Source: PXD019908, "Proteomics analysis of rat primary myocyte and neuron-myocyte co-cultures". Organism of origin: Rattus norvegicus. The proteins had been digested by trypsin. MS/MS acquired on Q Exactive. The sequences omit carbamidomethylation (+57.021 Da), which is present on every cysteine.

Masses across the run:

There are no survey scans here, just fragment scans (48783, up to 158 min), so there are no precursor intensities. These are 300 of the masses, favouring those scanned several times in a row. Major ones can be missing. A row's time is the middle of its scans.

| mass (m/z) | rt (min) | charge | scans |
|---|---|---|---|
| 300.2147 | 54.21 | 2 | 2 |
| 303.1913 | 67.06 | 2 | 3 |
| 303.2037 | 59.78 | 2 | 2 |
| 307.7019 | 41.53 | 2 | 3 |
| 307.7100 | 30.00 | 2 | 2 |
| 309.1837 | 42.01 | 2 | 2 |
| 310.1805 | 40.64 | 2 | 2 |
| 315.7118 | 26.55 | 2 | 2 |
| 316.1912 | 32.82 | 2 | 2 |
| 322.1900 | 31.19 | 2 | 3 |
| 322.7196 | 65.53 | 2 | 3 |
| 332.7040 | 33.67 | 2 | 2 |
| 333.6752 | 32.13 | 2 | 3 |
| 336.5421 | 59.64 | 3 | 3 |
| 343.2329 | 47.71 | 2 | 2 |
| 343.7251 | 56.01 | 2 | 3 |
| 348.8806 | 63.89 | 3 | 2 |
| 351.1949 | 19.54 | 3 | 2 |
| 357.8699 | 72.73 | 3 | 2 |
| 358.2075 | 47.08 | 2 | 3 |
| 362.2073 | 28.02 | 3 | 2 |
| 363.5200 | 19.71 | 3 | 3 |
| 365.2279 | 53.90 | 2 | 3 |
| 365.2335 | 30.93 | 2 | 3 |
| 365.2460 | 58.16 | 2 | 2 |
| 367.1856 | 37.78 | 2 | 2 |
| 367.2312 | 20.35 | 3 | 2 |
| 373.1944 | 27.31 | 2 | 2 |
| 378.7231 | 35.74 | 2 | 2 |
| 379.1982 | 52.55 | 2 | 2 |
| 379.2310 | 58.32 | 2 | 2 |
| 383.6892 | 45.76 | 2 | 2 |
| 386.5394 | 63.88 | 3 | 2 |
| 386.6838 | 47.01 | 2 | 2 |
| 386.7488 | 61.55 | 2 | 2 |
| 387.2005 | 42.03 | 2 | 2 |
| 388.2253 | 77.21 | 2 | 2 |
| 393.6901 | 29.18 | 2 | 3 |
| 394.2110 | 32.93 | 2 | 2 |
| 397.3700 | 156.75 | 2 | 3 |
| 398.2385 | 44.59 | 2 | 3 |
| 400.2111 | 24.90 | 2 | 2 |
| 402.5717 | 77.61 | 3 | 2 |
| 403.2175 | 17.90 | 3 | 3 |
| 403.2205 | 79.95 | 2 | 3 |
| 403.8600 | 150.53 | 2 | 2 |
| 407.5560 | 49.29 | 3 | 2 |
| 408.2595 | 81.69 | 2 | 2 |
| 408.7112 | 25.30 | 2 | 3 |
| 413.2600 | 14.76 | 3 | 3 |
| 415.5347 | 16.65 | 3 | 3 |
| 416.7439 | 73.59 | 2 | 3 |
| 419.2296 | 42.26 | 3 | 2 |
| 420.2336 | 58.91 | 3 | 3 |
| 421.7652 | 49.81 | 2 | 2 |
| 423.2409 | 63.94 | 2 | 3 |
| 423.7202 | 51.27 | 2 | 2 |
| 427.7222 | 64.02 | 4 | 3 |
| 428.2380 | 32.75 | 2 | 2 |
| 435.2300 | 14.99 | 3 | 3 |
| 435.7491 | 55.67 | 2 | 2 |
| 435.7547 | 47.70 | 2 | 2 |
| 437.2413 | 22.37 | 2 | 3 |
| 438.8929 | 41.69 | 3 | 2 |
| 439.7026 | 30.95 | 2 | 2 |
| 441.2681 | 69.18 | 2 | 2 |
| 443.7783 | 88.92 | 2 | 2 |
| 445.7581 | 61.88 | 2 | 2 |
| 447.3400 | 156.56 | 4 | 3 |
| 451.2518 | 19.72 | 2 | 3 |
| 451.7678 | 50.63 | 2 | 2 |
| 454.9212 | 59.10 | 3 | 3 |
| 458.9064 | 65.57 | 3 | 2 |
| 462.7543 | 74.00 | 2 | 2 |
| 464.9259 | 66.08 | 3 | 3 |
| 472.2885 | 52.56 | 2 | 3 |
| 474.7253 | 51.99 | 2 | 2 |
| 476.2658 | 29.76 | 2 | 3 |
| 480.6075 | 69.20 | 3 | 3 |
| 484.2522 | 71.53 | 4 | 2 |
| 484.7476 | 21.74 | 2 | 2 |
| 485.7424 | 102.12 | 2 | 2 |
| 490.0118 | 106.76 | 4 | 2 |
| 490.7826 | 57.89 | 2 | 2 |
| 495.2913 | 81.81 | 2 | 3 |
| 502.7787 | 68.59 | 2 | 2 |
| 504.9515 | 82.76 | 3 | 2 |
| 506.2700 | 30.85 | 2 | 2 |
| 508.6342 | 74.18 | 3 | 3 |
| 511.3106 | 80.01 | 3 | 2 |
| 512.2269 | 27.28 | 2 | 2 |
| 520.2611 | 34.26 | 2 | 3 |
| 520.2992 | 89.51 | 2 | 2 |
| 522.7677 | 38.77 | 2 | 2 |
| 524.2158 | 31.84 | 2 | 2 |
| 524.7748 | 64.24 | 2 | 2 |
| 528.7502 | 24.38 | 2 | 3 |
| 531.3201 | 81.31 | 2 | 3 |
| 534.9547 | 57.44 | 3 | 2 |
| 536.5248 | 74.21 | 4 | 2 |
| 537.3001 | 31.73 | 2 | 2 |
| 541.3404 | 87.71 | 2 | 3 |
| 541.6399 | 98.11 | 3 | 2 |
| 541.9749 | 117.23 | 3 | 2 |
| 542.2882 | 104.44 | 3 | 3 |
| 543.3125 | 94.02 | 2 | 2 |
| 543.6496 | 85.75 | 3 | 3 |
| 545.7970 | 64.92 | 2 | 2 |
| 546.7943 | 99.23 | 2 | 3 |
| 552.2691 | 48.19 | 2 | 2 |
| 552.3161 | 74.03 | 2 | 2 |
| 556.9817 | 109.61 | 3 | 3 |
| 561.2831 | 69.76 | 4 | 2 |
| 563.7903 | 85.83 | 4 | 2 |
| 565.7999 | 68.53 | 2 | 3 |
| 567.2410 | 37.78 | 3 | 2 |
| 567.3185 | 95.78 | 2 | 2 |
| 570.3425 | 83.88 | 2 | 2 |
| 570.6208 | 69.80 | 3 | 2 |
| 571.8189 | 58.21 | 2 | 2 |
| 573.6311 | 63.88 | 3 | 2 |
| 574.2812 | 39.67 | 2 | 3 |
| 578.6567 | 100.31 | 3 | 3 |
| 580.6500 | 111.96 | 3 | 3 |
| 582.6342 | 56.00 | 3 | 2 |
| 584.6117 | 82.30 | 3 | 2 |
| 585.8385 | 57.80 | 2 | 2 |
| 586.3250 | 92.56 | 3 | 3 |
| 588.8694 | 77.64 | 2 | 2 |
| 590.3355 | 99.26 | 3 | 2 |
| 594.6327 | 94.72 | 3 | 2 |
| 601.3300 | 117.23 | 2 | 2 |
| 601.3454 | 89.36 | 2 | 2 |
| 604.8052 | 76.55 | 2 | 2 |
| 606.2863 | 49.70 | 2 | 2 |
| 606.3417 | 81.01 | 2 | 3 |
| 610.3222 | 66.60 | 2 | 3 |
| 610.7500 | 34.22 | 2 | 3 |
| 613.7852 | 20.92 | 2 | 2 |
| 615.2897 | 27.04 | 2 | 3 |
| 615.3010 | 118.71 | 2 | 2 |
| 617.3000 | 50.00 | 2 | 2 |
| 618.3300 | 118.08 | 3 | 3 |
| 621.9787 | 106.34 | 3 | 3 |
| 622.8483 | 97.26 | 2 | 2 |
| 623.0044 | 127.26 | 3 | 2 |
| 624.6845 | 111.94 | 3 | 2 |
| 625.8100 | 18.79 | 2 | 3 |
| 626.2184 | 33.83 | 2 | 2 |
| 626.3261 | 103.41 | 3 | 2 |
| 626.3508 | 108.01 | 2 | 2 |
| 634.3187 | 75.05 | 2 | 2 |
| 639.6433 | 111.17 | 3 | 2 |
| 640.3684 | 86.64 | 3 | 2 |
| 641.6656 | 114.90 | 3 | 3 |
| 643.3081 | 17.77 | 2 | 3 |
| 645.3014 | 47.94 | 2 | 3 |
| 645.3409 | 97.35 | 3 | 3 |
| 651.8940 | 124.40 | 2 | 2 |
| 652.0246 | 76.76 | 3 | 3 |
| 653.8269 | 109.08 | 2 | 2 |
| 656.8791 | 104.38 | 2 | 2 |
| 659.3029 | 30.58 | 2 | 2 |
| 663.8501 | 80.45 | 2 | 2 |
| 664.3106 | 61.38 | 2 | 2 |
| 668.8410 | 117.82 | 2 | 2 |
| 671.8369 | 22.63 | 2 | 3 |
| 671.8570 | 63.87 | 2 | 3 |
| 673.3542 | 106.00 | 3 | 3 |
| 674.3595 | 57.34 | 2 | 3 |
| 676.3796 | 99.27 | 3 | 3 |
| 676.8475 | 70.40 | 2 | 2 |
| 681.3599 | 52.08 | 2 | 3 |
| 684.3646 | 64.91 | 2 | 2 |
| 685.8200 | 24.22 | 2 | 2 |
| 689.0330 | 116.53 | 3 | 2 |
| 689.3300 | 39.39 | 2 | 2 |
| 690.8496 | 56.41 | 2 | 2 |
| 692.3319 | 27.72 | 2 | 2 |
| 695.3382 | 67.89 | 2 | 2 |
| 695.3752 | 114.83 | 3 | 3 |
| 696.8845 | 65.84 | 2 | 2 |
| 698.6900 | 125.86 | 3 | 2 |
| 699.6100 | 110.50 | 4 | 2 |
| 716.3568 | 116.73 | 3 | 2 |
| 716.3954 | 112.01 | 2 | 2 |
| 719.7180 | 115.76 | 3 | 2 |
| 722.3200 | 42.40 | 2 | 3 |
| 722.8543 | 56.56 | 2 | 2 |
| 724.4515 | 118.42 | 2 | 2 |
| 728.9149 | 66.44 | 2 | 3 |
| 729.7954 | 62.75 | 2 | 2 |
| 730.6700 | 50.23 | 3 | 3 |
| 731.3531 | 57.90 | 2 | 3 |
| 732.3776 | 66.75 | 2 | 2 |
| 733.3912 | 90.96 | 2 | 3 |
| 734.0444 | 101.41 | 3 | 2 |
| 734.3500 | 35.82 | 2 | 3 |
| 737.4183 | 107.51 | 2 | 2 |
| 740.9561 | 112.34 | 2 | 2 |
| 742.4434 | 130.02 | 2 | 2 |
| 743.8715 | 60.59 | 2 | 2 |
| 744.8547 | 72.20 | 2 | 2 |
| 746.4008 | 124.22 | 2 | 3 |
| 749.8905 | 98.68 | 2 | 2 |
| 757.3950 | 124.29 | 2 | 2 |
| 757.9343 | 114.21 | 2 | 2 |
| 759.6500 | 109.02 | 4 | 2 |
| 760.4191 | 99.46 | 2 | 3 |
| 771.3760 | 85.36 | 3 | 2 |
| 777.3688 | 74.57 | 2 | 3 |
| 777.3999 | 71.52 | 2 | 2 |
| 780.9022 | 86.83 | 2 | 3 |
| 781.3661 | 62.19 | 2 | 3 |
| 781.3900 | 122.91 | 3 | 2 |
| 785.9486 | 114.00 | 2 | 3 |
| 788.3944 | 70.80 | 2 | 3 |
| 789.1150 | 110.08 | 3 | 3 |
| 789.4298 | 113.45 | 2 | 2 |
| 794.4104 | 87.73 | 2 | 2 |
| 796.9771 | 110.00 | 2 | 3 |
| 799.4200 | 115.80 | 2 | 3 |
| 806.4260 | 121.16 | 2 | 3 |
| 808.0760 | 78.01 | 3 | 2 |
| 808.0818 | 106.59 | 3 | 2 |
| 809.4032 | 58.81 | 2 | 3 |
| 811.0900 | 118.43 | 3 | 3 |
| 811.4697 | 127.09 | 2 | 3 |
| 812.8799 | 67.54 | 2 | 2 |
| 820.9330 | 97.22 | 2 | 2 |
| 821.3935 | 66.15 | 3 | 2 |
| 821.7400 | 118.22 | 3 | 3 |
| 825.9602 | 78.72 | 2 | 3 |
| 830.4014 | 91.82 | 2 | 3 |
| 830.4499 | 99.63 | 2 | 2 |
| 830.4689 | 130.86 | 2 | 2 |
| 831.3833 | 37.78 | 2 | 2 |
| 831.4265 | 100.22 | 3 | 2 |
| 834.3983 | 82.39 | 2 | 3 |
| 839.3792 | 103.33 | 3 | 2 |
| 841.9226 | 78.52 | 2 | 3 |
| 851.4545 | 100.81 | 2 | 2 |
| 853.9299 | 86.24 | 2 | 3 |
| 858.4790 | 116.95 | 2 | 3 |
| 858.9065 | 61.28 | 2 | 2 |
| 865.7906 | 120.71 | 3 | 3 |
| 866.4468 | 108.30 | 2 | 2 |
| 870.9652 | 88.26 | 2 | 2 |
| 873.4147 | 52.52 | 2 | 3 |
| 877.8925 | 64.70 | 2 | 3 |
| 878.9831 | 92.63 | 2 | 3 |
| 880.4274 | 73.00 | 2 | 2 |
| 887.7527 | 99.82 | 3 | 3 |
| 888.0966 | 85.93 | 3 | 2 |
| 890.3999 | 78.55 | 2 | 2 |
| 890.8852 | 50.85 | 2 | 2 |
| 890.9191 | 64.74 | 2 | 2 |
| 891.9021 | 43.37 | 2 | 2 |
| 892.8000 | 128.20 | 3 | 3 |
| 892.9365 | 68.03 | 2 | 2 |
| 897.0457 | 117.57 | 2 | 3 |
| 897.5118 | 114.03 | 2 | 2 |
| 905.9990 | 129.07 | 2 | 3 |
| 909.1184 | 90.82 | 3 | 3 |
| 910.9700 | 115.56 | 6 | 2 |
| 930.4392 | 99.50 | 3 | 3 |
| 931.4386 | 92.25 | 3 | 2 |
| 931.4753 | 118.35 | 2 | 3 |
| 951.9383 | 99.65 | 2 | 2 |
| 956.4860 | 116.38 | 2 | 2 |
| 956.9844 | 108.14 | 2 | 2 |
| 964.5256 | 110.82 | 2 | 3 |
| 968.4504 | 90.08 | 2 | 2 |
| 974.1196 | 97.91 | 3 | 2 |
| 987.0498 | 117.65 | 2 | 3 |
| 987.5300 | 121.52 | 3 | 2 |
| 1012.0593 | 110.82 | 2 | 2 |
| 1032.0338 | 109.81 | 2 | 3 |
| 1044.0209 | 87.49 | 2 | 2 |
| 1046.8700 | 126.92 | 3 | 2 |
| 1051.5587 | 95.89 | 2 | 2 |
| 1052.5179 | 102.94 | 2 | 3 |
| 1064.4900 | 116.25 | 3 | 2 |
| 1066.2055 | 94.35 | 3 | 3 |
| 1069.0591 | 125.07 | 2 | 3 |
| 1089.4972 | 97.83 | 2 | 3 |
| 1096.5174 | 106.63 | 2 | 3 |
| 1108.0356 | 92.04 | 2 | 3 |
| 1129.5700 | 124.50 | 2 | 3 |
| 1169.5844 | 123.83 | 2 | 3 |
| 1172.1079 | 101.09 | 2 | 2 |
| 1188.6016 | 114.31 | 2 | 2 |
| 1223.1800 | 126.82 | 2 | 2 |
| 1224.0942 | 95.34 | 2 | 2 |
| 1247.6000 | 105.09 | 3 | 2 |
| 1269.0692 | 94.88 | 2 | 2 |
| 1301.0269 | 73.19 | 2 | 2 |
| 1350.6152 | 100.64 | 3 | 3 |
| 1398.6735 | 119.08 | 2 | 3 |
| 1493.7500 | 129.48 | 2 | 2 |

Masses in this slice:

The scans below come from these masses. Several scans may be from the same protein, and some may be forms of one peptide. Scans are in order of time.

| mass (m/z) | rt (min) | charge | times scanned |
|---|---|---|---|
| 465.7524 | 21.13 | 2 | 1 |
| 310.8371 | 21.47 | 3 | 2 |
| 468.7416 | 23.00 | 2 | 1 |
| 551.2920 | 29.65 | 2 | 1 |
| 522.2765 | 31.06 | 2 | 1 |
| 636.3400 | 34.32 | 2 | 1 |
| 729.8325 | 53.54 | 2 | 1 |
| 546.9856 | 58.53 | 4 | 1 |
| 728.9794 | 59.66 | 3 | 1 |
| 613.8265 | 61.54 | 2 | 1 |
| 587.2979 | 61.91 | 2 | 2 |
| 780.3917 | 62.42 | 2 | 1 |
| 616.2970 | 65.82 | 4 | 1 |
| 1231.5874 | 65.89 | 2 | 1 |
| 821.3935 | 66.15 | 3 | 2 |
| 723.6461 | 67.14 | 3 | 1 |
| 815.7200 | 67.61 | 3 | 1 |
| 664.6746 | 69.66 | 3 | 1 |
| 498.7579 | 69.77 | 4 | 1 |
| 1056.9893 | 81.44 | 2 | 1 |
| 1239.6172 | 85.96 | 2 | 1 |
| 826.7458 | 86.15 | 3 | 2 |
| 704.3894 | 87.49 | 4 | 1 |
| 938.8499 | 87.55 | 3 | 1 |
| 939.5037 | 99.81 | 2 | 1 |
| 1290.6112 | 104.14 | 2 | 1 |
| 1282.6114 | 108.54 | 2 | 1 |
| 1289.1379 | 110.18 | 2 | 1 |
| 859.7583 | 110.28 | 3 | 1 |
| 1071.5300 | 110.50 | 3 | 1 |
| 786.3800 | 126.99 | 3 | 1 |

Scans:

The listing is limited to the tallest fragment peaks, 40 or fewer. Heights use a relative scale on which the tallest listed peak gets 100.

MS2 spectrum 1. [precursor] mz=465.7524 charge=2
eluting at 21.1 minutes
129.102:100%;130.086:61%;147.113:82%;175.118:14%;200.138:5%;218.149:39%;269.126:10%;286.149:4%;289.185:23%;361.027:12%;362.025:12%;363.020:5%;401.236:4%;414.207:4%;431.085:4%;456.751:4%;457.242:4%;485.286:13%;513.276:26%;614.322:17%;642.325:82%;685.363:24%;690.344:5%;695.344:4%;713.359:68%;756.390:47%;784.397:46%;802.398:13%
Match: ERGAVEAAK (firm)
Protein: Carboxypeptidase Q (Cpq, Q6IRK9)
Peak annotations:
y1: 147.113
y2: 218.149
y3: 289.185
y8^2: 401.236
b2: 286.149
b4: 414.207
b5: 513.276
b6: 642.325
b7: 713.359
b8: 784.397
y1-H2O: 129.102
y1-NH3: 130.086
y2-H2O: 200.138
b2-NH3: 269.126
b7-H2O: 695.344
a5: 485.286
a6: 614.322
a7: 685.363
precursor-H2O^2: 456.751
precursor-NH3^2: 457.242

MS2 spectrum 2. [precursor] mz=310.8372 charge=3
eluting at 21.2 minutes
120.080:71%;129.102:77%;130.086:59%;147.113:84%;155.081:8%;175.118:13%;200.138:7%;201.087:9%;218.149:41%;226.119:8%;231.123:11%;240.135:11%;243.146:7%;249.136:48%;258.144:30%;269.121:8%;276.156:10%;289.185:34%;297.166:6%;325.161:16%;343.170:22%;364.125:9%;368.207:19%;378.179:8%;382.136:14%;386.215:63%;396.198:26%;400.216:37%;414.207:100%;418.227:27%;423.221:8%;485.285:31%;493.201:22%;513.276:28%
Same neutral mass as scan 1, at another charge and at about the same time. Recurring here: that scan's b4, b5, y1, y2 and y3.
Match: ERGAVEAAK (firm)
Protein: Carboxypeptidase Q (Cpq, Q6IRK9)
Peak annotations:
y1: 147.113
y2: 218.149
y3: 289.185
y4: 418.227
b3: 343.170
b4: 414.207
b5: 513.276
y1-H2O: 129.102
y1-NH3: 130.086
y2-H2O: 200.138
y4-H2O: 400.216
b2-NH3: 269.121
b3-H2O: 325.161
b4-H2O: 396.198
a4: 386.215
EA internal: 201.087

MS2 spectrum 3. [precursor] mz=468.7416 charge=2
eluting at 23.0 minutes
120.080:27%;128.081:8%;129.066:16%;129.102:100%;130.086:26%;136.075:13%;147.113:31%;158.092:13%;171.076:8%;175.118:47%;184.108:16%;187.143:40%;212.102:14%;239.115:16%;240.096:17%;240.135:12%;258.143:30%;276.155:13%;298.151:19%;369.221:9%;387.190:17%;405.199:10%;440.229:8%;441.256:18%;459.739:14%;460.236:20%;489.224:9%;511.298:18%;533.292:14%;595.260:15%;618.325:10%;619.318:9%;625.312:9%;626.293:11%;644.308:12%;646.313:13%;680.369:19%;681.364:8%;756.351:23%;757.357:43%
Match: QQFKEEK (firm)
Protein: Integrin alpha-7 (Itga7, Q63258)
Peak annotations:
y1: 147.113
y2: 276.155
y3: 405.199
y4: 533.292
y5: 680.369
y1-H2O: 129.102
y1-NH3: 130.086
y2-H2O: 258.143
y3-H2O: 387.190
b2-H2O: 239.115
b2-NH3: 240.096
b5-NH3: 644.308
precursor-H2O^2: 459.739
precursor-NH3^2: 460.236
imm. F: 120.080

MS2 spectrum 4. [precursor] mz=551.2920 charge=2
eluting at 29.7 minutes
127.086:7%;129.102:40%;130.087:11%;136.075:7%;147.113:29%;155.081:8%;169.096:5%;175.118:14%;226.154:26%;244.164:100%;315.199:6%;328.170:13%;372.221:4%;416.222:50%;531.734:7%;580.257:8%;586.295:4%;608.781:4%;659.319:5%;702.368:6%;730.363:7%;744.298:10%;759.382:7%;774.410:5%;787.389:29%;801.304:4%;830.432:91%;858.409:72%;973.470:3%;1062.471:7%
Match: GNRPAYAGAPK (firm)
Protein: Lupus La protein homolog (Ssb, P38656)
Peak annotations:
y1: 147.113
y2: 244.164
y3: 315.199
y4: 372.221
y8: 774.410
b3: 328.170
b6: 659.319
b7: 730.363
b8: 787.389
b9: 858.409
y1-H2O: 129.102
y1-NH3: 130.087
y2-H2O: 226.154
a8: 759.382
PA internal: 169.096
imm. Y: 136.075

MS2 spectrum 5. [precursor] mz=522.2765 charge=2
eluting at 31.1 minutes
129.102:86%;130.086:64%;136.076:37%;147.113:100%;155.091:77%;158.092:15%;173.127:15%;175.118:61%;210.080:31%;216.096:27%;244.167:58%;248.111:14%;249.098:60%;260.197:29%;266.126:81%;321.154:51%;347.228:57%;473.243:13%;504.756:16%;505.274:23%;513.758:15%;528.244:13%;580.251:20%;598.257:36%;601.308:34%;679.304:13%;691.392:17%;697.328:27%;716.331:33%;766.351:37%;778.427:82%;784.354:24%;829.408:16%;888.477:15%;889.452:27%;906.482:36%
Match: HQSSGTVSLK (firm)
Protein: Integrin alpha-7 (Itga7, Q63258)
Peak annotations:
y1: 147.113
y2: 260.197
y3: 347.228
y7: 691.392
y8: 778.427
y9: 906.482
b2: 266.126
b6: 598.257
b7: 697.328
b8: 784.354
y1-H2O: 129.102
y1-NH3: 130.086
y9-H2O: 888.477
y9-NH3: 889.452
b2-H2O: 248.111
b2-NH3: 249.098
b6-H2O: 580.251
b7-H2O: 679.304
b8-H2O: 766.351
precursor-NH3^2: 513.758
QS internal: 216.096

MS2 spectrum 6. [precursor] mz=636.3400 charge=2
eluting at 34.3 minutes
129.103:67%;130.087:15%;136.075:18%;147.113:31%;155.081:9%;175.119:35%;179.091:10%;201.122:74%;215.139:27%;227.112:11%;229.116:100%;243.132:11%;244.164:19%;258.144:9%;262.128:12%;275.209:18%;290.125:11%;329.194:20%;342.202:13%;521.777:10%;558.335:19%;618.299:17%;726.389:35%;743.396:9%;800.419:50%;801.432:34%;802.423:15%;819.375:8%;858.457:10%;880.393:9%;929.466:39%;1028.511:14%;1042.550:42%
Match: VELEGGQGPEKK selected as M+1 (firm)
Protein: Integrin alpha-7 (Itga7, Q63258)
Peak annotations:
y1: 147.113
y2: 275.209
y5: 558.335
y7: 743.396
y8: 800.419
y9: 929.466
y10: 1042.550
y10^2: 521.777
b2: 229.116
b3: 342.202
y1-H2O: 129.103
y1-NH3: 130.087
y7-NH3: 726.389
a2: 201.122
GP internal: 155.081
EL-CO internal: 215.139
EL internal: 243.132
EK internal: 258.144

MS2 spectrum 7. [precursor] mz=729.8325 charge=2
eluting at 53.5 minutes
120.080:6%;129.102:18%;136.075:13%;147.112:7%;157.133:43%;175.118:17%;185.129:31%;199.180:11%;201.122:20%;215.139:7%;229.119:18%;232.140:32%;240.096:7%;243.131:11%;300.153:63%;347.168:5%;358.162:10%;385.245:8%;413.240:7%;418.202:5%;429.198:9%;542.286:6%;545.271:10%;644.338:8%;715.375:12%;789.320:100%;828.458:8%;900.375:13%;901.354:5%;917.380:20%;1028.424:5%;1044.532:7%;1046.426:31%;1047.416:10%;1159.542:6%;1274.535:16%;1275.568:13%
Match: AIDLEQPNCADGR (firm)
Protein: Integrin alpha-7 (Itga7, Q63258)
Peak annotations:
y1: 175.118
y2: 232.140
y3: 347.168
y4: 418.202
y7: 789.320
y8: 917.380
y9: 1046.426
y11: 1274.535
b2: 185.129
b3: 300.153
b4: 413.240
b5: 542.286
y8-NH3: 900.375
y9-H2O: 1028.424
a2: 157.133
a4: 385.245
ID-CO internal: 201.122
LE-CO internal: 215.139
ID internal: 229.119
LE internal: 243.131
DLE internal: 358.162

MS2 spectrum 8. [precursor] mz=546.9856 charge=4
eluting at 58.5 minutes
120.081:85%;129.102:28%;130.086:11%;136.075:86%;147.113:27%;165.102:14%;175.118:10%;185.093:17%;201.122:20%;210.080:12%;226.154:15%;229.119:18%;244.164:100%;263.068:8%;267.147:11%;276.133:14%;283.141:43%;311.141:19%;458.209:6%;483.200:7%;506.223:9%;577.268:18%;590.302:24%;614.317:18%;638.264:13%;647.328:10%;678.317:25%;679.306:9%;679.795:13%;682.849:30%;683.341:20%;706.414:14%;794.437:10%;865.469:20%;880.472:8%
Match: YFFFHHSHGDTMTAM(ox)DPK (good)
Protein: Carboxypeptidase Q (Cpq, Q6IRK9)
Peak annotations:
y1: 147.113
y2: 244.164
y4: 506.223
y5: 577.268
y6: 678.317
b2: 311.141
b3: 458.209
b10^2: 638.264
y1-H2O: 129.102
y1-NH3: 130.086
y2-H2O: 226.154
y6-CH4SO: 614.317
b11-H2O^2: 679.795
a2: 283.141
M(ox)D internal: 263.068
imm. F: 120.081
imm. Y: 136.075

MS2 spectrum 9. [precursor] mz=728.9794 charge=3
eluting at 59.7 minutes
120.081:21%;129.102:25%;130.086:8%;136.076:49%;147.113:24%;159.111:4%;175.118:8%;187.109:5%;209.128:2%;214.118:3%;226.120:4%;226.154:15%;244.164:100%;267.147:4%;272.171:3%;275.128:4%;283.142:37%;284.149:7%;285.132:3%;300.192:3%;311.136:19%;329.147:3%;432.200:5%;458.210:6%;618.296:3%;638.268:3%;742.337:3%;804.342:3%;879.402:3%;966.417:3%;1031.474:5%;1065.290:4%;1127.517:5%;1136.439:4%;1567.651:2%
Same neutral mass as scan 8, in a different charge state. A modification may sit on another residue here, which would move the fragments between the two sites. Recurring here: that scan's b2, b3, b10^2, y1 and y2.
Match: YFFFHHSHGDTM(ox)TAMDPK (tentative); else YFFFHHSHGDTMTAM(ox)DPK (speculative)
Same sequence; the site is what is uncertain.
Protein: Carboxypeptidase Q (Cpq, Q6IRK9)
Peak annotations (top candidate):
y1: 147.113
y2: 244.164
b2: 311.136
b3: 458.210
b5: 742.337
b6: 879.402
b7: 966.417
b10^2: 638.268
y1-H2O: 129.102
y1-NH3: 130.086
y2-H2O: 226.154
a2: 283.142
FH internal: 285.132
FFH internal: 432.200
imm. F: 120.081
imm. Y: 136.076

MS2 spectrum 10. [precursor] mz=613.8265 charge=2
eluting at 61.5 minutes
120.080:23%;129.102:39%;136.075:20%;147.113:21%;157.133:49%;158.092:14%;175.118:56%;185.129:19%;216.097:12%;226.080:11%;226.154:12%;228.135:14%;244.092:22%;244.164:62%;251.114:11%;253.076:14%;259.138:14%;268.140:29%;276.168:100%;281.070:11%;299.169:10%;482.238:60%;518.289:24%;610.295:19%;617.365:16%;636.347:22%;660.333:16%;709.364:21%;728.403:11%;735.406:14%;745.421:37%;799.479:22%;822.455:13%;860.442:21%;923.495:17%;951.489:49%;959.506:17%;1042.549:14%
Match: (pyro)-QRVDQVLETR (firm)
Protein: Integrin alpha-7 (Itga7, Q63258)
Peak annotations:
y1: 175.118
y2: 276.168
y4: 518.289
y5: 617.365
y6: 745.421
y7: 860.442
y8: 959.506
b2: 268.140
b4: 482.238
b5: 610.295
b6: 709.364
b7: 822.455
b8: 951.489
y1-NH3: 158.092
y2-NH3: 259.138
y6-NH3: 728.403
b2-NH3: 251.114
a8: 923.495
DQ-CO internal: 216.097
QV internal: 228.135
DQ internal: 244.092

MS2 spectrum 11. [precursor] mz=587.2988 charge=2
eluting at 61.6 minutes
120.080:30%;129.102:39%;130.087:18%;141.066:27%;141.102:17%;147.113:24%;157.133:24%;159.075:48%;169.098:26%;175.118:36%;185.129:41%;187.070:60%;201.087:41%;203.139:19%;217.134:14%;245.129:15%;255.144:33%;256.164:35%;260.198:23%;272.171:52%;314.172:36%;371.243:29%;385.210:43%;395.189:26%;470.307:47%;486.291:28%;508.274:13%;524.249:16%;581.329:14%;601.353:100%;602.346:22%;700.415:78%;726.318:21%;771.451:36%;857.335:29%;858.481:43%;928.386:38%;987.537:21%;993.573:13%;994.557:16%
Match: GEESAVMVVPR (firm)
Protein: Carboxypeptidase Q (Cpq, Q6IRK9)
Peak annotations:
y1: 175.118
y2: 272.171
y3: 371.243
y4: 470.307
y5: 601.353
y6: 700.415
y7: 771.451
y8: 858.481
y9: 987.537
b2: 187.070
y2-NH3: 255.144
a2: 159.075

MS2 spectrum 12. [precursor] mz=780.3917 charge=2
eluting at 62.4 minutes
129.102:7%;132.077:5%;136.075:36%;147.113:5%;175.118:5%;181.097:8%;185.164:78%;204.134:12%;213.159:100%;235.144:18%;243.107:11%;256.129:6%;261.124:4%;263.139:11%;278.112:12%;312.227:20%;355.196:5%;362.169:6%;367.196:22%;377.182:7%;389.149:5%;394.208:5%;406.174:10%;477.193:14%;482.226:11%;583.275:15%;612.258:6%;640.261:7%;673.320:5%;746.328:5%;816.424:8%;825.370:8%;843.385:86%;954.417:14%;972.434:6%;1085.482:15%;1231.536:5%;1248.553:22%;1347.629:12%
Match: IVVYNQPYTDYGK (firm)
Protein: Carboxypeptidase Q (Cpq, Q6IRK9)
Peak annotations:
y1: 147.113
y2: 204.134
y3: 367.196
y4: 482.226
y5: 583.275
y6: 746.328
y7: 843.385
y9: 1085.482
y10: 1248.553
y11: 1347.629
b2: 213.159
b3: 312.227
y1-H2O: 129.102
y7-H2O: 825.370
y8-NH3: 954.417
y10-NH3: 1231.536
a2: 185.164
VY-CO internal: 235.144
NQ internal: 243.107
PY internal: 261.124
VY internal: 263.139
YN internal: 278.112
PYT internal: 362.169
VYN internal: 377.182
YNQ internal: 406.174
PYTDY internal: 640.261
imm. Y: 136.075

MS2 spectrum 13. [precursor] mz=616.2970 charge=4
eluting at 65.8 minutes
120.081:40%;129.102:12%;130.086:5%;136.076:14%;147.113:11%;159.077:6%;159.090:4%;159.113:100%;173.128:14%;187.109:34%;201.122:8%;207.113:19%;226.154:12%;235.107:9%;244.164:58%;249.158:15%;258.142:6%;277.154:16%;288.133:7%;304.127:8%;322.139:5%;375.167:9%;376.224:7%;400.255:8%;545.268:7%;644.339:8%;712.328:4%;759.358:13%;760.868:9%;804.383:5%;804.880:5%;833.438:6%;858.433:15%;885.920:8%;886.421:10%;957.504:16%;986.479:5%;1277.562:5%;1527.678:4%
Match: SVASFSIYSPHTGHQGYQDGVPK (good)
Protein: Carboxypeptidase Q (Cpq, Q6IRK9)
Peak annotations:
y1: 147.113
y2: 244.164
y4: 400.255
y13^2: 712.328
y14^2: 760.868
y15^2: 804.383
y16^2: 885.920
y21^3: 759.358
b2: 187.109
b3: 258.142
y1-H2O: 129.102
y1-NH3: 130.086
y2-H2O: 226.154
a2: 159.113
AS internal: 159.077
SI-CO internal: 173.128
SI internal: 201.122
SF-CO internal: 207.113
SF internal: 235.107
IY-CO internal: 249.158
IY internal: 277.154
SFS-H2O internal: 304.127
SFS internal: 322.139
imm. F: 120.081
imm. Y: 136.076
y15^2 iso1: 804.880
y16^2 iso1: 886.421

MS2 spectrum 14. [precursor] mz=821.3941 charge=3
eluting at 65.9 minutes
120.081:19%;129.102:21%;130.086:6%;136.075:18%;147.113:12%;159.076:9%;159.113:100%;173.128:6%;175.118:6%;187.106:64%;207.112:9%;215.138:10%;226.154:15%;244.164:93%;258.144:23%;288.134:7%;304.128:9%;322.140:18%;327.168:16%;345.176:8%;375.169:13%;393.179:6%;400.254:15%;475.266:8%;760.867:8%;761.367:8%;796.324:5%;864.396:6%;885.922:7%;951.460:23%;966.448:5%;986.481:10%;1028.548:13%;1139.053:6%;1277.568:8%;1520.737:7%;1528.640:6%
Same neutral mass as scan 13, in a different charge state and at about the same time. Recurring here: scan 13's b2, b3, y1, y2, y4, y14^2 and y16^2.
Match: SVASFSIYSPHTGHQGYQDGVPK (good)
Protein: Carboxypeptidase Q (Cpq, Q6IRK9)
Peak annotations:
y1: 147.113
y2: 244.164
y4: 400.254
y14: 1520.737
y14^2: 760.867
y16^2: 885.922
b2: 187.106
b3: 258.144
b4: 345.176
y1-H2O: 129.102
y1-NH3: 130.086
y2-H2O: 226.154
b4-H2O: 327.168
a2: 159.113
AS internal: 159.076
SFS-H2O internal: 304.128
SFS internal: 322.140
ASFS internal: 393.179
imm. F: 120.081
imm. Y: 136.075
y14^2 iso1: 761.367

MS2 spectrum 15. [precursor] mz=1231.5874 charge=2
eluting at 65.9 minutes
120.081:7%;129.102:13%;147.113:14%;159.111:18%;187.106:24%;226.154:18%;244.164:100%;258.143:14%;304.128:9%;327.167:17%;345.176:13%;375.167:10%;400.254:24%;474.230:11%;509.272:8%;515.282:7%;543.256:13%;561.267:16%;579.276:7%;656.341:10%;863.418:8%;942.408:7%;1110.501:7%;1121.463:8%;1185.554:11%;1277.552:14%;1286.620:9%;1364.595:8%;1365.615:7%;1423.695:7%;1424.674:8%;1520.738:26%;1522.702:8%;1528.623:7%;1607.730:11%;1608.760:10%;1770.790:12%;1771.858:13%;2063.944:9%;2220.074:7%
Same neutral mass as scan 14, in a different charge state and at about the same time. Shared peaks include that scan's b2, b3, b4, y1, y2, y4 and y14.
Match: SVASFSIYSPHTGHQGYQDGVPK (firm)
Protein: Carboxypeptidase Q (Cpq, Q6IRK9)
Peak annotations:
y1: 147.113
y2: 244.164
y4: 400.254
y5: 515.282
y8: 863.418
y11: 1185.554
y12: 1286.620
y13: 1423.695
y14: 1520.738
y15: 1607.730
y16: 1770.790
b2: 187.106
b3: 258.143
b4: 345.176
b6: 579.276
y1-H2O: 129.102
y2-H2O: 226.154
b4-H2O: 327.167
b5-H2O: 474.230
b6-H2O: 561.267
a2: 159.111
imm. F: 120.081

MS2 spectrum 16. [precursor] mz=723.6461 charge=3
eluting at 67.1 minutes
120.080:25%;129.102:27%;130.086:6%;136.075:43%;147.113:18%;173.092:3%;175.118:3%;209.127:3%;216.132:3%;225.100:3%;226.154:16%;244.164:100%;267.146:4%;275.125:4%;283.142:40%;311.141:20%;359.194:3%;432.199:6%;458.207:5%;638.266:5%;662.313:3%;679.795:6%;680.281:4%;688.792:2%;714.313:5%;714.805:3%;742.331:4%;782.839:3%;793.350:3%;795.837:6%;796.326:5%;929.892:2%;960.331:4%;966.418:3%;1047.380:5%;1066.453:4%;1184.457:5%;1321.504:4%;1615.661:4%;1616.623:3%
Compared with scan 8, this peptide measures about 16.00 Da lighter. Recurring here: scan 8's b2, b3, b10^2, y1 and y2. Moved by the same mass: that scan's y6 to 662.313.
Match: YFFFHHSHGDTMTAMDPK (firm)
Protein: Carboxypeptidase Q (Cpq, Q6IRK9)
Peak annotations:
y1: 147.113
y2: 244.164
y3: 359.194
y6: 662.313
y7: 793.350
y10: 1066.453
y13^2: 714.313
y14^2: 782.839
y16^2: 929.892
b2: 311.141
b3: 458.207
b5: 742.331
b7: 966.418
b10^2: 638.266
b11^2: 688.792
y1-H2O: 129.102
y1-NH3: 130.086
y2-H2O: 226.154
b11-H2O^2: 679.795
b13-H2O^2: 795.837
a2: 283.142
TA internal: 173.092
HS internal: 225.100
HH internal: 275.125
FFH internal: 432.199
imm. F: 120.080
imm. Y: 136.075

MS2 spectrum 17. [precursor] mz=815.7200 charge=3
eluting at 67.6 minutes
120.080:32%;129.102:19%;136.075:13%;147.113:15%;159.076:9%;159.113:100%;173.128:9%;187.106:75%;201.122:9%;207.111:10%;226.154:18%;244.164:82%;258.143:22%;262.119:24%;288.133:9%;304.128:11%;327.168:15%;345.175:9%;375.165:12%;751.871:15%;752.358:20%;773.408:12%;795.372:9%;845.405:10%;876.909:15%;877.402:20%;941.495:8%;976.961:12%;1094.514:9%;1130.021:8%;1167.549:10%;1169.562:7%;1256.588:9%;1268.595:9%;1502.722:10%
Match: SVASFSIYSPHTGHQ(-nh3)GYQDGVPK (speculative); else SVASFSIYSPHTGHQGYQ(-nh3)DGVPK (speculative)
Same sequence; the site is what is uncertain.
Protein: Carboxypeptidase Q (Cpq, Q6IRK9), if the peptide is right
Peak annotations (top candidate):
y1: 147.113
y2: 244.164
y14^2: 752.358
y16^2: 877.402
y20^2: 1094.514
y21^2: 1130.021
b2: 187.106
b3: 258.143
b4: 345.175
y1-H2O: 129.102
y2-H2O: 226.154
y8-H2O: 845.405
b4-H2O: 327.168
a2: 159.113
AS internal: 159.076
SI-CO internal: 173.128
SI internal: 201.122
imm. F: 120.080
imm. Y: 136.075

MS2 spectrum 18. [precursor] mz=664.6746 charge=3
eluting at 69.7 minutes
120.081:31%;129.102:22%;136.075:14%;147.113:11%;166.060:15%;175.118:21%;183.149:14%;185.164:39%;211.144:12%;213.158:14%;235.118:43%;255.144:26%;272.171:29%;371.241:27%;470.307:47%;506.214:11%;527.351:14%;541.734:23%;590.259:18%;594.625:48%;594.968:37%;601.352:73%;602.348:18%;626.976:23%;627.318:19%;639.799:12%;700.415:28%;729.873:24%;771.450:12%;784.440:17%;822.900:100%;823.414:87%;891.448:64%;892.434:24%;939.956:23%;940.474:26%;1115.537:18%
Relative to scan 11, this peptide measures about 818.42 Da heavier. The peaks in common include scan 11's y1, y2, y3, y4, y5, y6 and y7.
Match: IPHWERGEESAVMVVPR (firm)
Protein: Carboxypeptidase Q (Cpq, Q6IRK9)
Peak annotations:
y1: 175.118
y2: 272.171
y3: 371.241
y4: 470.307
y5: 601.352
y6: 700.415
y7: 771.450
y13^2: 729.873
y14^2: 822.900
y15^2: 891.448
y15^3: 594.625
y16^2: 939.956
y16^3: 626.976
b2: 211.144
y2-NH3: 255.144
a2: 183.149
PH internal: 235.118

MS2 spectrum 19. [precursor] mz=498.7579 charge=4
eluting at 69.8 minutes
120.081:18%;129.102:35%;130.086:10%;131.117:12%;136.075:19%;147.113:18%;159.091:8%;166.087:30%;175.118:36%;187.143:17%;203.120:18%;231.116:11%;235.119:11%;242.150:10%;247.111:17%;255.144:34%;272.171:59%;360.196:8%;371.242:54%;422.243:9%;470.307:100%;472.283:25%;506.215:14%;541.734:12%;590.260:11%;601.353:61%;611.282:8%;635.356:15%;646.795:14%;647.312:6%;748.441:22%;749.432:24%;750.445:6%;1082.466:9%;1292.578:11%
The same neutral mass as scan 18, in a different charge state and at about the same time. The peaks in common include that scan's y1, y2, y3, y4 and y5.
Match: IPHWERGEESAVMVVPR (good)
Protein: Carboxypeptidase Q (Cpq, Q6IRK9)
Peak annotations:
y1: 175.118
y2: 272.171
y3: 371.242
y4: 470.307
y5: 601.353
b10^2: 611.282
b11: 1292.578
b11^2: 646.795
y2-NH3: 255.144
VM-CO internal: 203.120
VM internal: 231.116
PH internal: 235.119
imm. W: 159.091

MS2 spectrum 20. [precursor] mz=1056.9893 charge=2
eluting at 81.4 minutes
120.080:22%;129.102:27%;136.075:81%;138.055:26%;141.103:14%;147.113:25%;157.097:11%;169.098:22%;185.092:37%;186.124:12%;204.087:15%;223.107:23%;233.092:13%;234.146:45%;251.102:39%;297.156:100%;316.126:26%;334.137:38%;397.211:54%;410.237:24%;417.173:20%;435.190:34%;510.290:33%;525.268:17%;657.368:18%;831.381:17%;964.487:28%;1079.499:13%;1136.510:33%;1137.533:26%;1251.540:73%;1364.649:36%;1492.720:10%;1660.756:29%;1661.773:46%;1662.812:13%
Match: no peptide assigned

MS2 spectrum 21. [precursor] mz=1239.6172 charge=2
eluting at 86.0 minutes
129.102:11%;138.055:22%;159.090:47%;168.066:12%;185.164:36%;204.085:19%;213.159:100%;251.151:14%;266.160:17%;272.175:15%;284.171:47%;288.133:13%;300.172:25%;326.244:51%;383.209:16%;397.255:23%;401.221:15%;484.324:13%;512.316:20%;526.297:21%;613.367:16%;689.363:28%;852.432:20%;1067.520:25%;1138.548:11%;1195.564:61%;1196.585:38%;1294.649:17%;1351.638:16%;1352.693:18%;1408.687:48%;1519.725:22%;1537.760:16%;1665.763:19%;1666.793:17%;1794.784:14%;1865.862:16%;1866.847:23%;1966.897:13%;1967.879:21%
Match: LVLWTAEEQGGVGASQYYELHK (firm)
Protein: Carboxypeptidase Q (Cpq, Q6IRK9)
Peak annotations:
y2: 284.171
y3: 397.255
y4: 526.297
y5: 689.363
y6: 852.432
y8: 1067.520
y9: 1138.548
y10: 1195.564
y11: 1294.649
y12: 1351.638
y13: 1408.687
y15: 1665.763
y17: 1865.862
y18: 1966.897
b2: 213.159
b3: 326.244
b4: 512.316
b5: 613.367
y1-H2O: 129.102
y2-H2O: 266.160
y14-NH3: 1519.725
a2: 185.164
a4: 484.324
LH internal: 251.151
LW-CO internal: 272.175
WT internal: 288.133
LW internal: 300.172
imm. W: 159.090

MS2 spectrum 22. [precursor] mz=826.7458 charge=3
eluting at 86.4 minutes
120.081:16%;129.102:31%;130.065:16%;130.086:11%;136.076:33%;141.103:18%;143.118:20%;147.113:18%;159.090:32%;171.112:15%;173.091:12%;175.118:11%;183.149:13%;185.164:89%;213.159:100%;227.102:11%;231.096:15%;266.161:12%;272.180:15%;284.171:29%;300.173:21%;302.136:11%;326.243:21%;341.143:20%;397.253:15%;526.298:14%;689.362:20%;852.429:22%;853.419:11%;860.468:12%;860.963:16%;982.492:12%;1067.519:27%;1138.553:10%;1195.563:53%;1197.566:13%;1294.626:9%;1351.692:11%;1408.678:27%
The same neutral mass as scan 21, at another charge and at about the same time. Shared peaks include scan 21's y4, y5, y6, y8, y9, y10, y11 and y13.
Match: LVLWTAEEQGGVGASQYYELHK (firm)
Protein: Carboxypeptidase Q (Cpq, Q6IRK9)
Peak annotations:
y1: 147.113
y2: 284.171
y3: 397.253
y4: 526.298
y5: 689.362
y6: 852.429
y8: 1067.519
y9: 1138.553
y10: 1195.563
y11: 1294.626
y13: 1408.678
b2: 213.159
b3: 326.243
y1-H2O: 129.102
y1-NH3: 130.086
y2-H2O: 266.161
a2: 185.164
TA internal: 173.091
TAE internal: 302.136
imm. Y: 136.076
imm. W: 159.090

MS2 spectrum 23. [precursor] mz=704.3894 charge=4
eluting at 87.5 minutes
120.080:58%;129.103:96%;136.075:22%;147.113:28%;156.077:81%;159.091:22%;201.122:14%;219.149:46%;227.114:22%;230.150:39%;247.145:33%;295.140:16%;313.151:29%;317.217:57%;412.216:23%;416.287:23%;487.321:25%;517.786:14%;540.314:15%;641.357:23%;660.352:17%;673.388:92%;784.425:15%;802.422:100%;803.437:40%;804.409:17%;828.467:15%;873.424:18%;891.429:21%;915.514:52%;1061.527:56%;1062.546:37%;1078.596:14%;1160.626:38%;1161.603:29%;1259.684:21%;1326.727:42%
Match: VFIYHGSSLGVVTKPSQVLEGEAVGIK (firm)
Protein: Integrin alpha-7 (Itga7, Q63258)
Peak annotations:
y1: 147.113
y3: 317.217
y4: 416.287
y5: 487.321
y7: 673.388
y8: 802.422
y9: 915.514
y13: 1326.727
b2: 247.145
b5: 660.352
b7: 804.409
b8: 891.429
b10: 1061.527
b11: 1160.626
b12: 1259.684
y1-H2O: 129.103
y8-H2O: 784.425
b8-H2O: 873.424
a2: 219.149
SL internal: 201.122
TK internal: 230.150
PSQ-H2O internal: 295.140
PSQ internal: 313.151
imm. F: 120.080
imm. Y: 136.075

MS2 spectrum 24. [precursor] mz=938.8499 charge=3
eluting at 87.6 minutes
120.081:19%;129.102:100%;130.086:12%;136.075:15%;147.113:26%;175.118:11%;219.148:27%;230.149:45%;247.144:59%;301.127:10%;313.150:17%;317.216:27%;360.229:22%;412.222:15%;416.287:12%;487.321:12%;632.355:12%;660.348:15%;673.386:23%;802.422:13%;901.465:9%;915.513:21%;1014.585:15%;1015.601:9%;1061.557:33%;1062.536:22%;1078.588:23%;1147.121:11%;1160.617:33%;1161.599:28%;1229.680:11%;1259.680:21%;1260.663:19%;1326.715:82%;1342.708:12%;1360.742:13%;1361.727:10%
Same neutral mass as scan 23, in a different charge state and at about the same time. Recurring here: scan 23's y1, y3, y4, y5, y7, y8, y9 and y13.
Match: VFIYHGSSLGVVTKPSQVLEGEAVGIK (firm)
Protein: Integrin alpha-7 (Itga7, Q63258)
Peak annotations:
y1: 147.113
y3: 317.216
y4: 416.287
y5: 487.321
y7: 673.386
y8: 802.422
y9: 915.513
y10: 1014.585
y12: 1229.680
y13: 1326.715
b2: 247.144
b3: 360.229
b5: 660.348
b10: 1061.557
b11: 1160.617
b12: 1259.680
b13: 1360.742
y1-H2O: 129.102
y1-NH3: 130.086
b13-H2O: 1342.708
a2: 219.148
a5: 632.355
TK internal: 230.149
YH internal: 301.127
PSQ internal: 313.150
PSQV internal: 412.222
imm. F: 120.081
imm. Y: 136.075

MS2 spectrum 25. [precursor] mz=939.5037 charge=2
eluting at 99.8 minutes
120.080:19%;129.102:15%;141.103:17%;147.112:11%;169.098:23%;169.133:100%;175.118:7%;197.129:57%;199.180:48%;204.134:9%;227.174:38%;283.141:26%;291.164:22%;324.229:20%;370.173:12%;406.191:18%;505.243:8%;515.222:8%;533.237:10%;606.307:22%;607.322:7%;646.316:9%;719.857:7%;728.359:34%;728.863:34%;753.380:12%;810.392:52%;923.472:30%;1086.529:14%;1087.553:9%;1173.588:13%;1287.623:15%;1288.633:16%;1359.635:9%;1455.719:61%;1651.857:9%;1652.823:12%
Match: LIPVPANSYLGFSIDSGK (firm)
Protein: a variant or close relative of Integrin alpha-7 (Itga7, Q63258)
Peak annotations:
y1: 147.112
y2: 204.134
y3: 291.164
y4: 406.191
y6: 606.307
y7: 753.380
y8: 810.392
y9: 923.472
y10: 1086.529
y11: 1173.588
y12: 1287.623
y14: 1455.719
y14^2: 728.359
y16: 1651.857
b2: 227.174
b3: 324.229
y1-H2O: 129.102
y14-NH3^2: 719.857
a2: 199.180
PA-CO internal: 141.103
PA internal: 169.098
PV-CO internal: 169.133
PV internal: 197.129
PAN internal: 283.141
PANS internal: 370.173
PANSY internal: 533.237
PANSYL internal: 646.316
imm. F: 120.080
y14^2 iso1: 728.863
y12 iso1: 1288.633

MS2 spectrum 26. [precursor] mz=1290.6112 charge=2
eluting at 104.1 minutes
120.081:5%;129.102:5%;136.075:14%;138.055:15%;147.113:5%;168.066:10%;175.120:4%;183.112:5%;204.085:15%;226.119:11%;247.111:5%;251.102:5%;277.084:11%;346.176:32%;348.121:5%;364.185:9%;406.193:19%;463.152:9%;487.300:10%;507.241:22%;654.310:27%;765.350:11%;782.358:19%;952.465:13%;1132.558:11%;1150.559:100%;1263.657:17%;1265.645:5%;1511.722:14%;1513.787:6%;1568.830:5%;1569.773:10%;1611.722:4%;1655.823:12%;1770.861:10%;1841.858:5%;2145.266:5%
Match: YSLVM(ox)EADSGTFLPTGLQFTGSDK (firm)
Protein: Carboxypeptidase Q (Cpq, Q6IRK9)
Peak annotations:
y1: 147.113
y4: 406.193
y5: 507.241
y6: 654.310
y7: 782.358
y9: 952.465
y11: 1150.559
y12: 1263.657
y16: 1655.823
y17: 1770.861
y18: 1841.858
b2: 251.102
b3: 364.185
y1-H2O: 129.102
y7-NH3: 765.350
y11-H2O: 1132.558
b3-H2O: 346.176
VM(ox) internal: 247.111
M(ox)E internal: 277.084
M(ox)EA internal: 348.121
M(ox)EAD internal: 463.152
imm. F: 120.081
imm. Y: 136.075

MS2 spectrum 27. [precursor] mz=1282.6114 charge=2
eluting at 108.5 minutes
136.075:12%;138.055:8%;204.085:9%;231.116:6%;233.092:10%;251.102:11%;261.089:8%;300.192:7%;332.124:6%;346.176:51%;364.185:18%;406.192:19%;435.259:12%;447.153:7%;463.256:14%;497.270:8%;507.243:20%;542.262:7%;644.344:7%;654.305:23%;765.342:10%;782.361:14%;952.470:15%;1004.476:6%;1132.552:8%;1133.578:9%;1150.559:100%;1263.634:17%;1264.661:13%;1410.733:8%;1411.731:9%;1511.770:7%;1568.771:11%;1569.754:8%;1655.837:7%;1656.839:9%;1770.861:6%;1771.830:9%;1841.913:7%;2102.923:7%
Relative to scan 26, this peptide measures about 16.00 Da lighter. Shared peaks include that scan's y5, y6, y7, y9, y11, y12, y16 and y17.
Match: YSLVMEADSGTFLPTGLQFTGSDK (firm)
Protein: Carboxypeptidase Q (Cpq, Q6IRK9)
Peak annotations:
y4: 406.192
y5: 507.243
y6: 654.305
y7: 782.361
y9: 952.470
y11: 1150.559
y12: 1263.634
y13: 1410.733
y14: 1511.770
y15: 1568.771
y16: 1655.837
y17: 1770.861
y18: 1841.913
b2: 251.102
b3: 364.185
b4: 463.256
y7-NH3: 765.342
y11-H2O: 1132.552
b2-H2O: 233.092
b3-H2O: 346.176
a4: 435.259
VM internal: 231.116
ME internal: 261.089
SLV internal: 300.192
MEA internal: 332.124
MEAD internal: 447.153
PTGLQ internal: 497.270
imm. Y: 136.075
y13 iso1: 1411.731
y16 iso1: 1656.839

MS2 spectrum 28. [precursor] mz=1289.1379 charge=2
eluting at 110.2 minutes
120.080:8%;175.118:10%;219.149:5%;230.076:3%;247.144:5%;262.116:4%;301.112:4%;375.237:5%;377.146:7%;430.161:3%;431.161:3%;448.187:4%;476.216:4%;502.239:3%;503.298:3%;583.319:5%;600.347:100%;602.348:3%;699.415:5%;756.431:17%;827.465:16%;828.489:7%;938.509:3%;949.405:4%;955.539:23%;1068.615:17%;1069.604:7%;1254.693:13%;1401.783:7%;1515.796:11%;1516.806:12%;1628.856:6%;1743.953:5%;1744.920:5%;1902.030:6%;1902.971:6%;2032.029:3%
Match: VFNDAEGTDINFWIQAGVPGASLR (firm)
Protein: Carboxypeptidase Q (Cpq, Q6IRK9)
Peak annotations:
y1: 175.118
y3: 375.237
y5: 503.298
y6: 600.347
y7: 699.415
y8: 756.431
y9: 827.465
y10: 955.539
y11: 1068.615
y12: 1254.693
y13: 1401.783
y14: 1515.796
y16: 1743.953
b2: 247.144
b4: 476.216
b9: 949.405
y6-NH3: 583.319
y10-NH3: 938.509
a2: 219.149
ND internal: 230.076
NDA internal: 301.112
FND internal: 377.146
FNDA internal: 448.187
imm. F: 120.080
y14 iso1: 1516.806

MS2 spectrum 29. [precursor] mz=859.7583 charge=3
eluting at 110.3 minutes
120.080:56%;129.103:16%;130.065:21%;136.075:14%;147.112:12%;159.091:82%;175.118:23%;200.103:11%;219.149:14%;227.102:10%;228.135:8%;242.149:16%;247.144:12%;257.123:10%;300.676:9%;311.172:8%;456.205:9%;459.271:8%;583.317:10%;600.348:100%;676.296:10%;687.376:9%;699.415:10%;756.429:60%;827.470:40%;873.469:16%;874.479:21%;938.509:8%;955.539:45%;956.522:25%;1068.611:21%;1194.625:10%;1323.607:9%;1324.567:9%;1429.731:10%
Same neutral mass as scan 28, at another charge and at about the same time. Recurring here: scan 28's b2, y1, y6, y7, y8, y9, y10 and y11.
Match: VFNDAEGTDINFWIQAGVPGASLR (good)
Protein: Carboxypeptidase Q (Cpq, Q6IRK9)
Peak annotations:
y1: 175.118
y6: 600.348
y6^2: 300.676
y7: 699.415
y8: 756.429
y9: 827.470
y10: 955.539
y11: 1068.611
b2: 247.144
b6: 676.296
b12: 1323.607
y6-NH3: 583.317
y10-NH3: 938.509
a2: 219.149
QA internal: 200.103
IN internal: 228.135
IQ internal: 242.149
QAG internal: 257.123
GVPG internal: 311.172
imm. F: 120.080
imm. W: 159.091

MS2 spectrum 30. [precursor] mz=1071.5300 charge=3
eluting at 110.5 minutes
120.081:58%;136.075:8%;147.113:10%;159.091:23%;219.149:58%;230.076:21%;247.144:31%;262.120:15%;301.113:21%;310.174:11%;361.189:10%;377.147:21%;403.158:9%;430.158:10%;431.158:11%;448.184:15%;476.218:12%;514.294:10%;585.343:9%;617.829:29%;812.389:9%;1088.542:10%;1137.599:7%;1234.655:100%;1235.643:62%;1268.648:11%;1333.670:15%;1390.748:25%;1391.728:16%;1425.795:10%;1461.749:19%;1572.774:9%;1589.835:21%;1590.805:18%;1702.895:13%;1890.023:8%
Match: VFNDAEGTDINFWIQAGVPGASLRDDLYK selected as M+1 (good)
Protein: Carboxypeptidase Q (Cpq, Q6IRK9)
Peak annotations:
y1: 147.113
y2: 310.174
y10: 1137.599
y11: 1234.655
y11^2: 617.829
y13: 1390.748
y14: 1461.749
y15: 1589.835
y16: 1702.895
y23^2: 1268.648
b2: 247.144
b3: 361.189
b4: 476.218
y15-NH3: 1572.774
a2: 219.149
ND internal: 230.076
FN internal: 262.120
FND internal: 377.147
NDAE internal: 430.158
FNDA internal: 448.184
imm. F: 120.081
imm. Y: 136.075
imm. W: 159.091

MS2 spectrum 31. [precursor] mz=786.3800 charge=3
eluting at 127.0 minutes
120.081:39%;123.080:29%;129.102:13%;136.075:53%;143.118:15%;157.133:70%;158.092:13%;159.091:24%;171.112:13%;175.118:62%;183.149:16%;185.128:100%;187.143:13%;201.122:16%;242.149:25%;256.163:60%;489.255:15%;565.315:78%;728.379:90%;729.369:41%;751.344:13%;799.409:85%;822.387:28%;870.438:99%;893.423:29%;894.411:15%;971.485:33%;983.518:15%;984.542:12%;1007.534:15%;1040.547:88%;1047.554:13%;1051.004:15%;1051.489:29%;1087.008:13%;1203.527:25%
Match: IAALNASSTIEDDHEGSFKSHK (tentative)
Protein: Calcineurin-binding protein cabin-1 (Cabin1, O88480), if the peptide is right
Peak annotations:
y19^2: 1051.489
y20^2: 1087.008
b2: 185.128
b3: 256.163
b8: 728.379
y1-H2O: 129.102
y16-H2O^2: 893.423
a2: 157.133
imm. F: 120.081

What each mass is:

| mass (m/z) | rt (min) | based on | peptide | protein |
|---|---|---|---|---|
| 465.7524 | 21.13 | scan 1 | ERGAVEAAK | Cpq |
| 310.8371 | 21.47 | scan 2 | ERGAVEAAK | Cpq |
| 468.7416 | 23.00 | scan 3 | QQFKEEK | Itga7 |
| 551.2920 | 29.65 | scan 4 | GNRPAYAGAPK | Ssb |
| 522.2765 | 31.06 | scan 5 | HQSSGTVSLK | Itga7 |
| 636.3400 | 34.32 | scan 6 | VELEGGQGPEKK selected as M+1 | Itga7 |
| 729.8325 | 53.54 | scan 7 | AIDLEQPNCADGR | Itga7 |
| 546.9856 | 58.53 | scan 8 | YFFFHHSHGDTMTAM(ox)DPK | Cpq |
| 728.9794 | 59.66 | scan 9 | YFFFHHSHGDTM(ox)TAMDPK (site uncertain) | Cpq |
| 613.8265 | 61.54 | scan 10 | (pyro)-QRVDQVLETR | Itga7 |
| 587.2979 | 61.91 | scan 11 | GEESAVMVVPR | Cpq |
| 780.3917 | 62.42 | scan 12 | IVVYNQPYTDYGK | Cpq |
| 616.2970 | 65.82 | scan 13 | SVASFSIYSPHTGHQGYQDGVPK | Cpq |
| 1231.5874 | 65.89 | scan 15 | SVASFSIYSPHTGHQGYQDGVPK | Cpq |
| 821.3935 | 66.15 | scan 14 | SVASFSIYSPHTGHQGYQDGVPK | Cpq |
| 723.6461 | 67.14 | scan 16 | YFFFHHSHGDTMTAMDPK | Cpq |
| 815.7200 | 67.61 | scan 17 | SVASFSIYSPHTGHQ(-nh3)GYQDGVPK (only a guess) | Cpq, if the peptide is right |
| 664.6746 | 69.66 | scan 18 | IPHWERGEESAVMVVPR | Cpq |
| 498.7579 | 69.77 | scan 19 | IPHWERGEESAVMVVPR | Cpq |
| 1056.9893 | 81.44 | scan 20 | unlabelled | - |
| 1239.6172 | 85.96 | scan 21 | LVLWTAEEQGGVGASQYYELHK | Cpq |
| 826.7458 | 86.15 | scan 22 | LVLWTAEEQGGVGASQYYELHK | Cpq |
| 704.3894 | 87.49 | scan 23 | VFIYHGSSLGVVTKPSQVLEGEAVGIK | Itga7 |
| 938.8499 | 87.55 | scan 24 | VFIYHGSSLGVVTKPSQVLEGEAVGIK | Itga7 |
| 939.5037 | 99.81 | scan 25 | LIPVPANSYLGFSIDSGK | a variant or close relative of Itga7 |
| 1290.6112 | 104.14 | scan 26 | YSLVM(ox)EADSGTFLPTGLQFTGSDK | Cpq |
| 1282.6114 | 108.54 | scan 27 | YSLVMEADSGTFLPTGLQFTGSDK | Cpq |
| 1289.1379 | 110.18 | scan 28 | VFNDAEGTDINFWIQAGVPGASLR | Cpq |
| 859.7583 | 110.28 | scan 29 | VFNDAEGTDINFWIQAGVPGASLR | Cpq |
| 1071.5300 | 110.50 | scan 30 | VFNDAEGTDINFWIQAGVPGASLRDDLYK selected as M+1 | Cpq |
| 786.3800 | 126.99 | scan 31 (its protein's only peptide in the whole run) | IAALNASSTIEDDHEGSFKSHK (uncertain) | Cabin1, if the peptide is right (rests on one peptide) |

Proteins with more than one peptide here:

- Scans 1, 2, 8, 9, 11, 12, 13, 14, 15, 16, 18, 19, 21, 22, 26, 27, 28, 29 and 30: 10 peptides of Carboxypeptidase Q (Cpq, Q6IRK9). These scans cover residues 110-126, 170-182, 188-196, 206-228, 330-351, 357-380 and 400-446 of its 472 residues. Scan 17 may belong here too.
- Scans 3, 5, 6, 7, 10, 23, 24 and 25: 7 peptides of Integrin alpha-7 (Itga7, Q63258) or of its close relatives.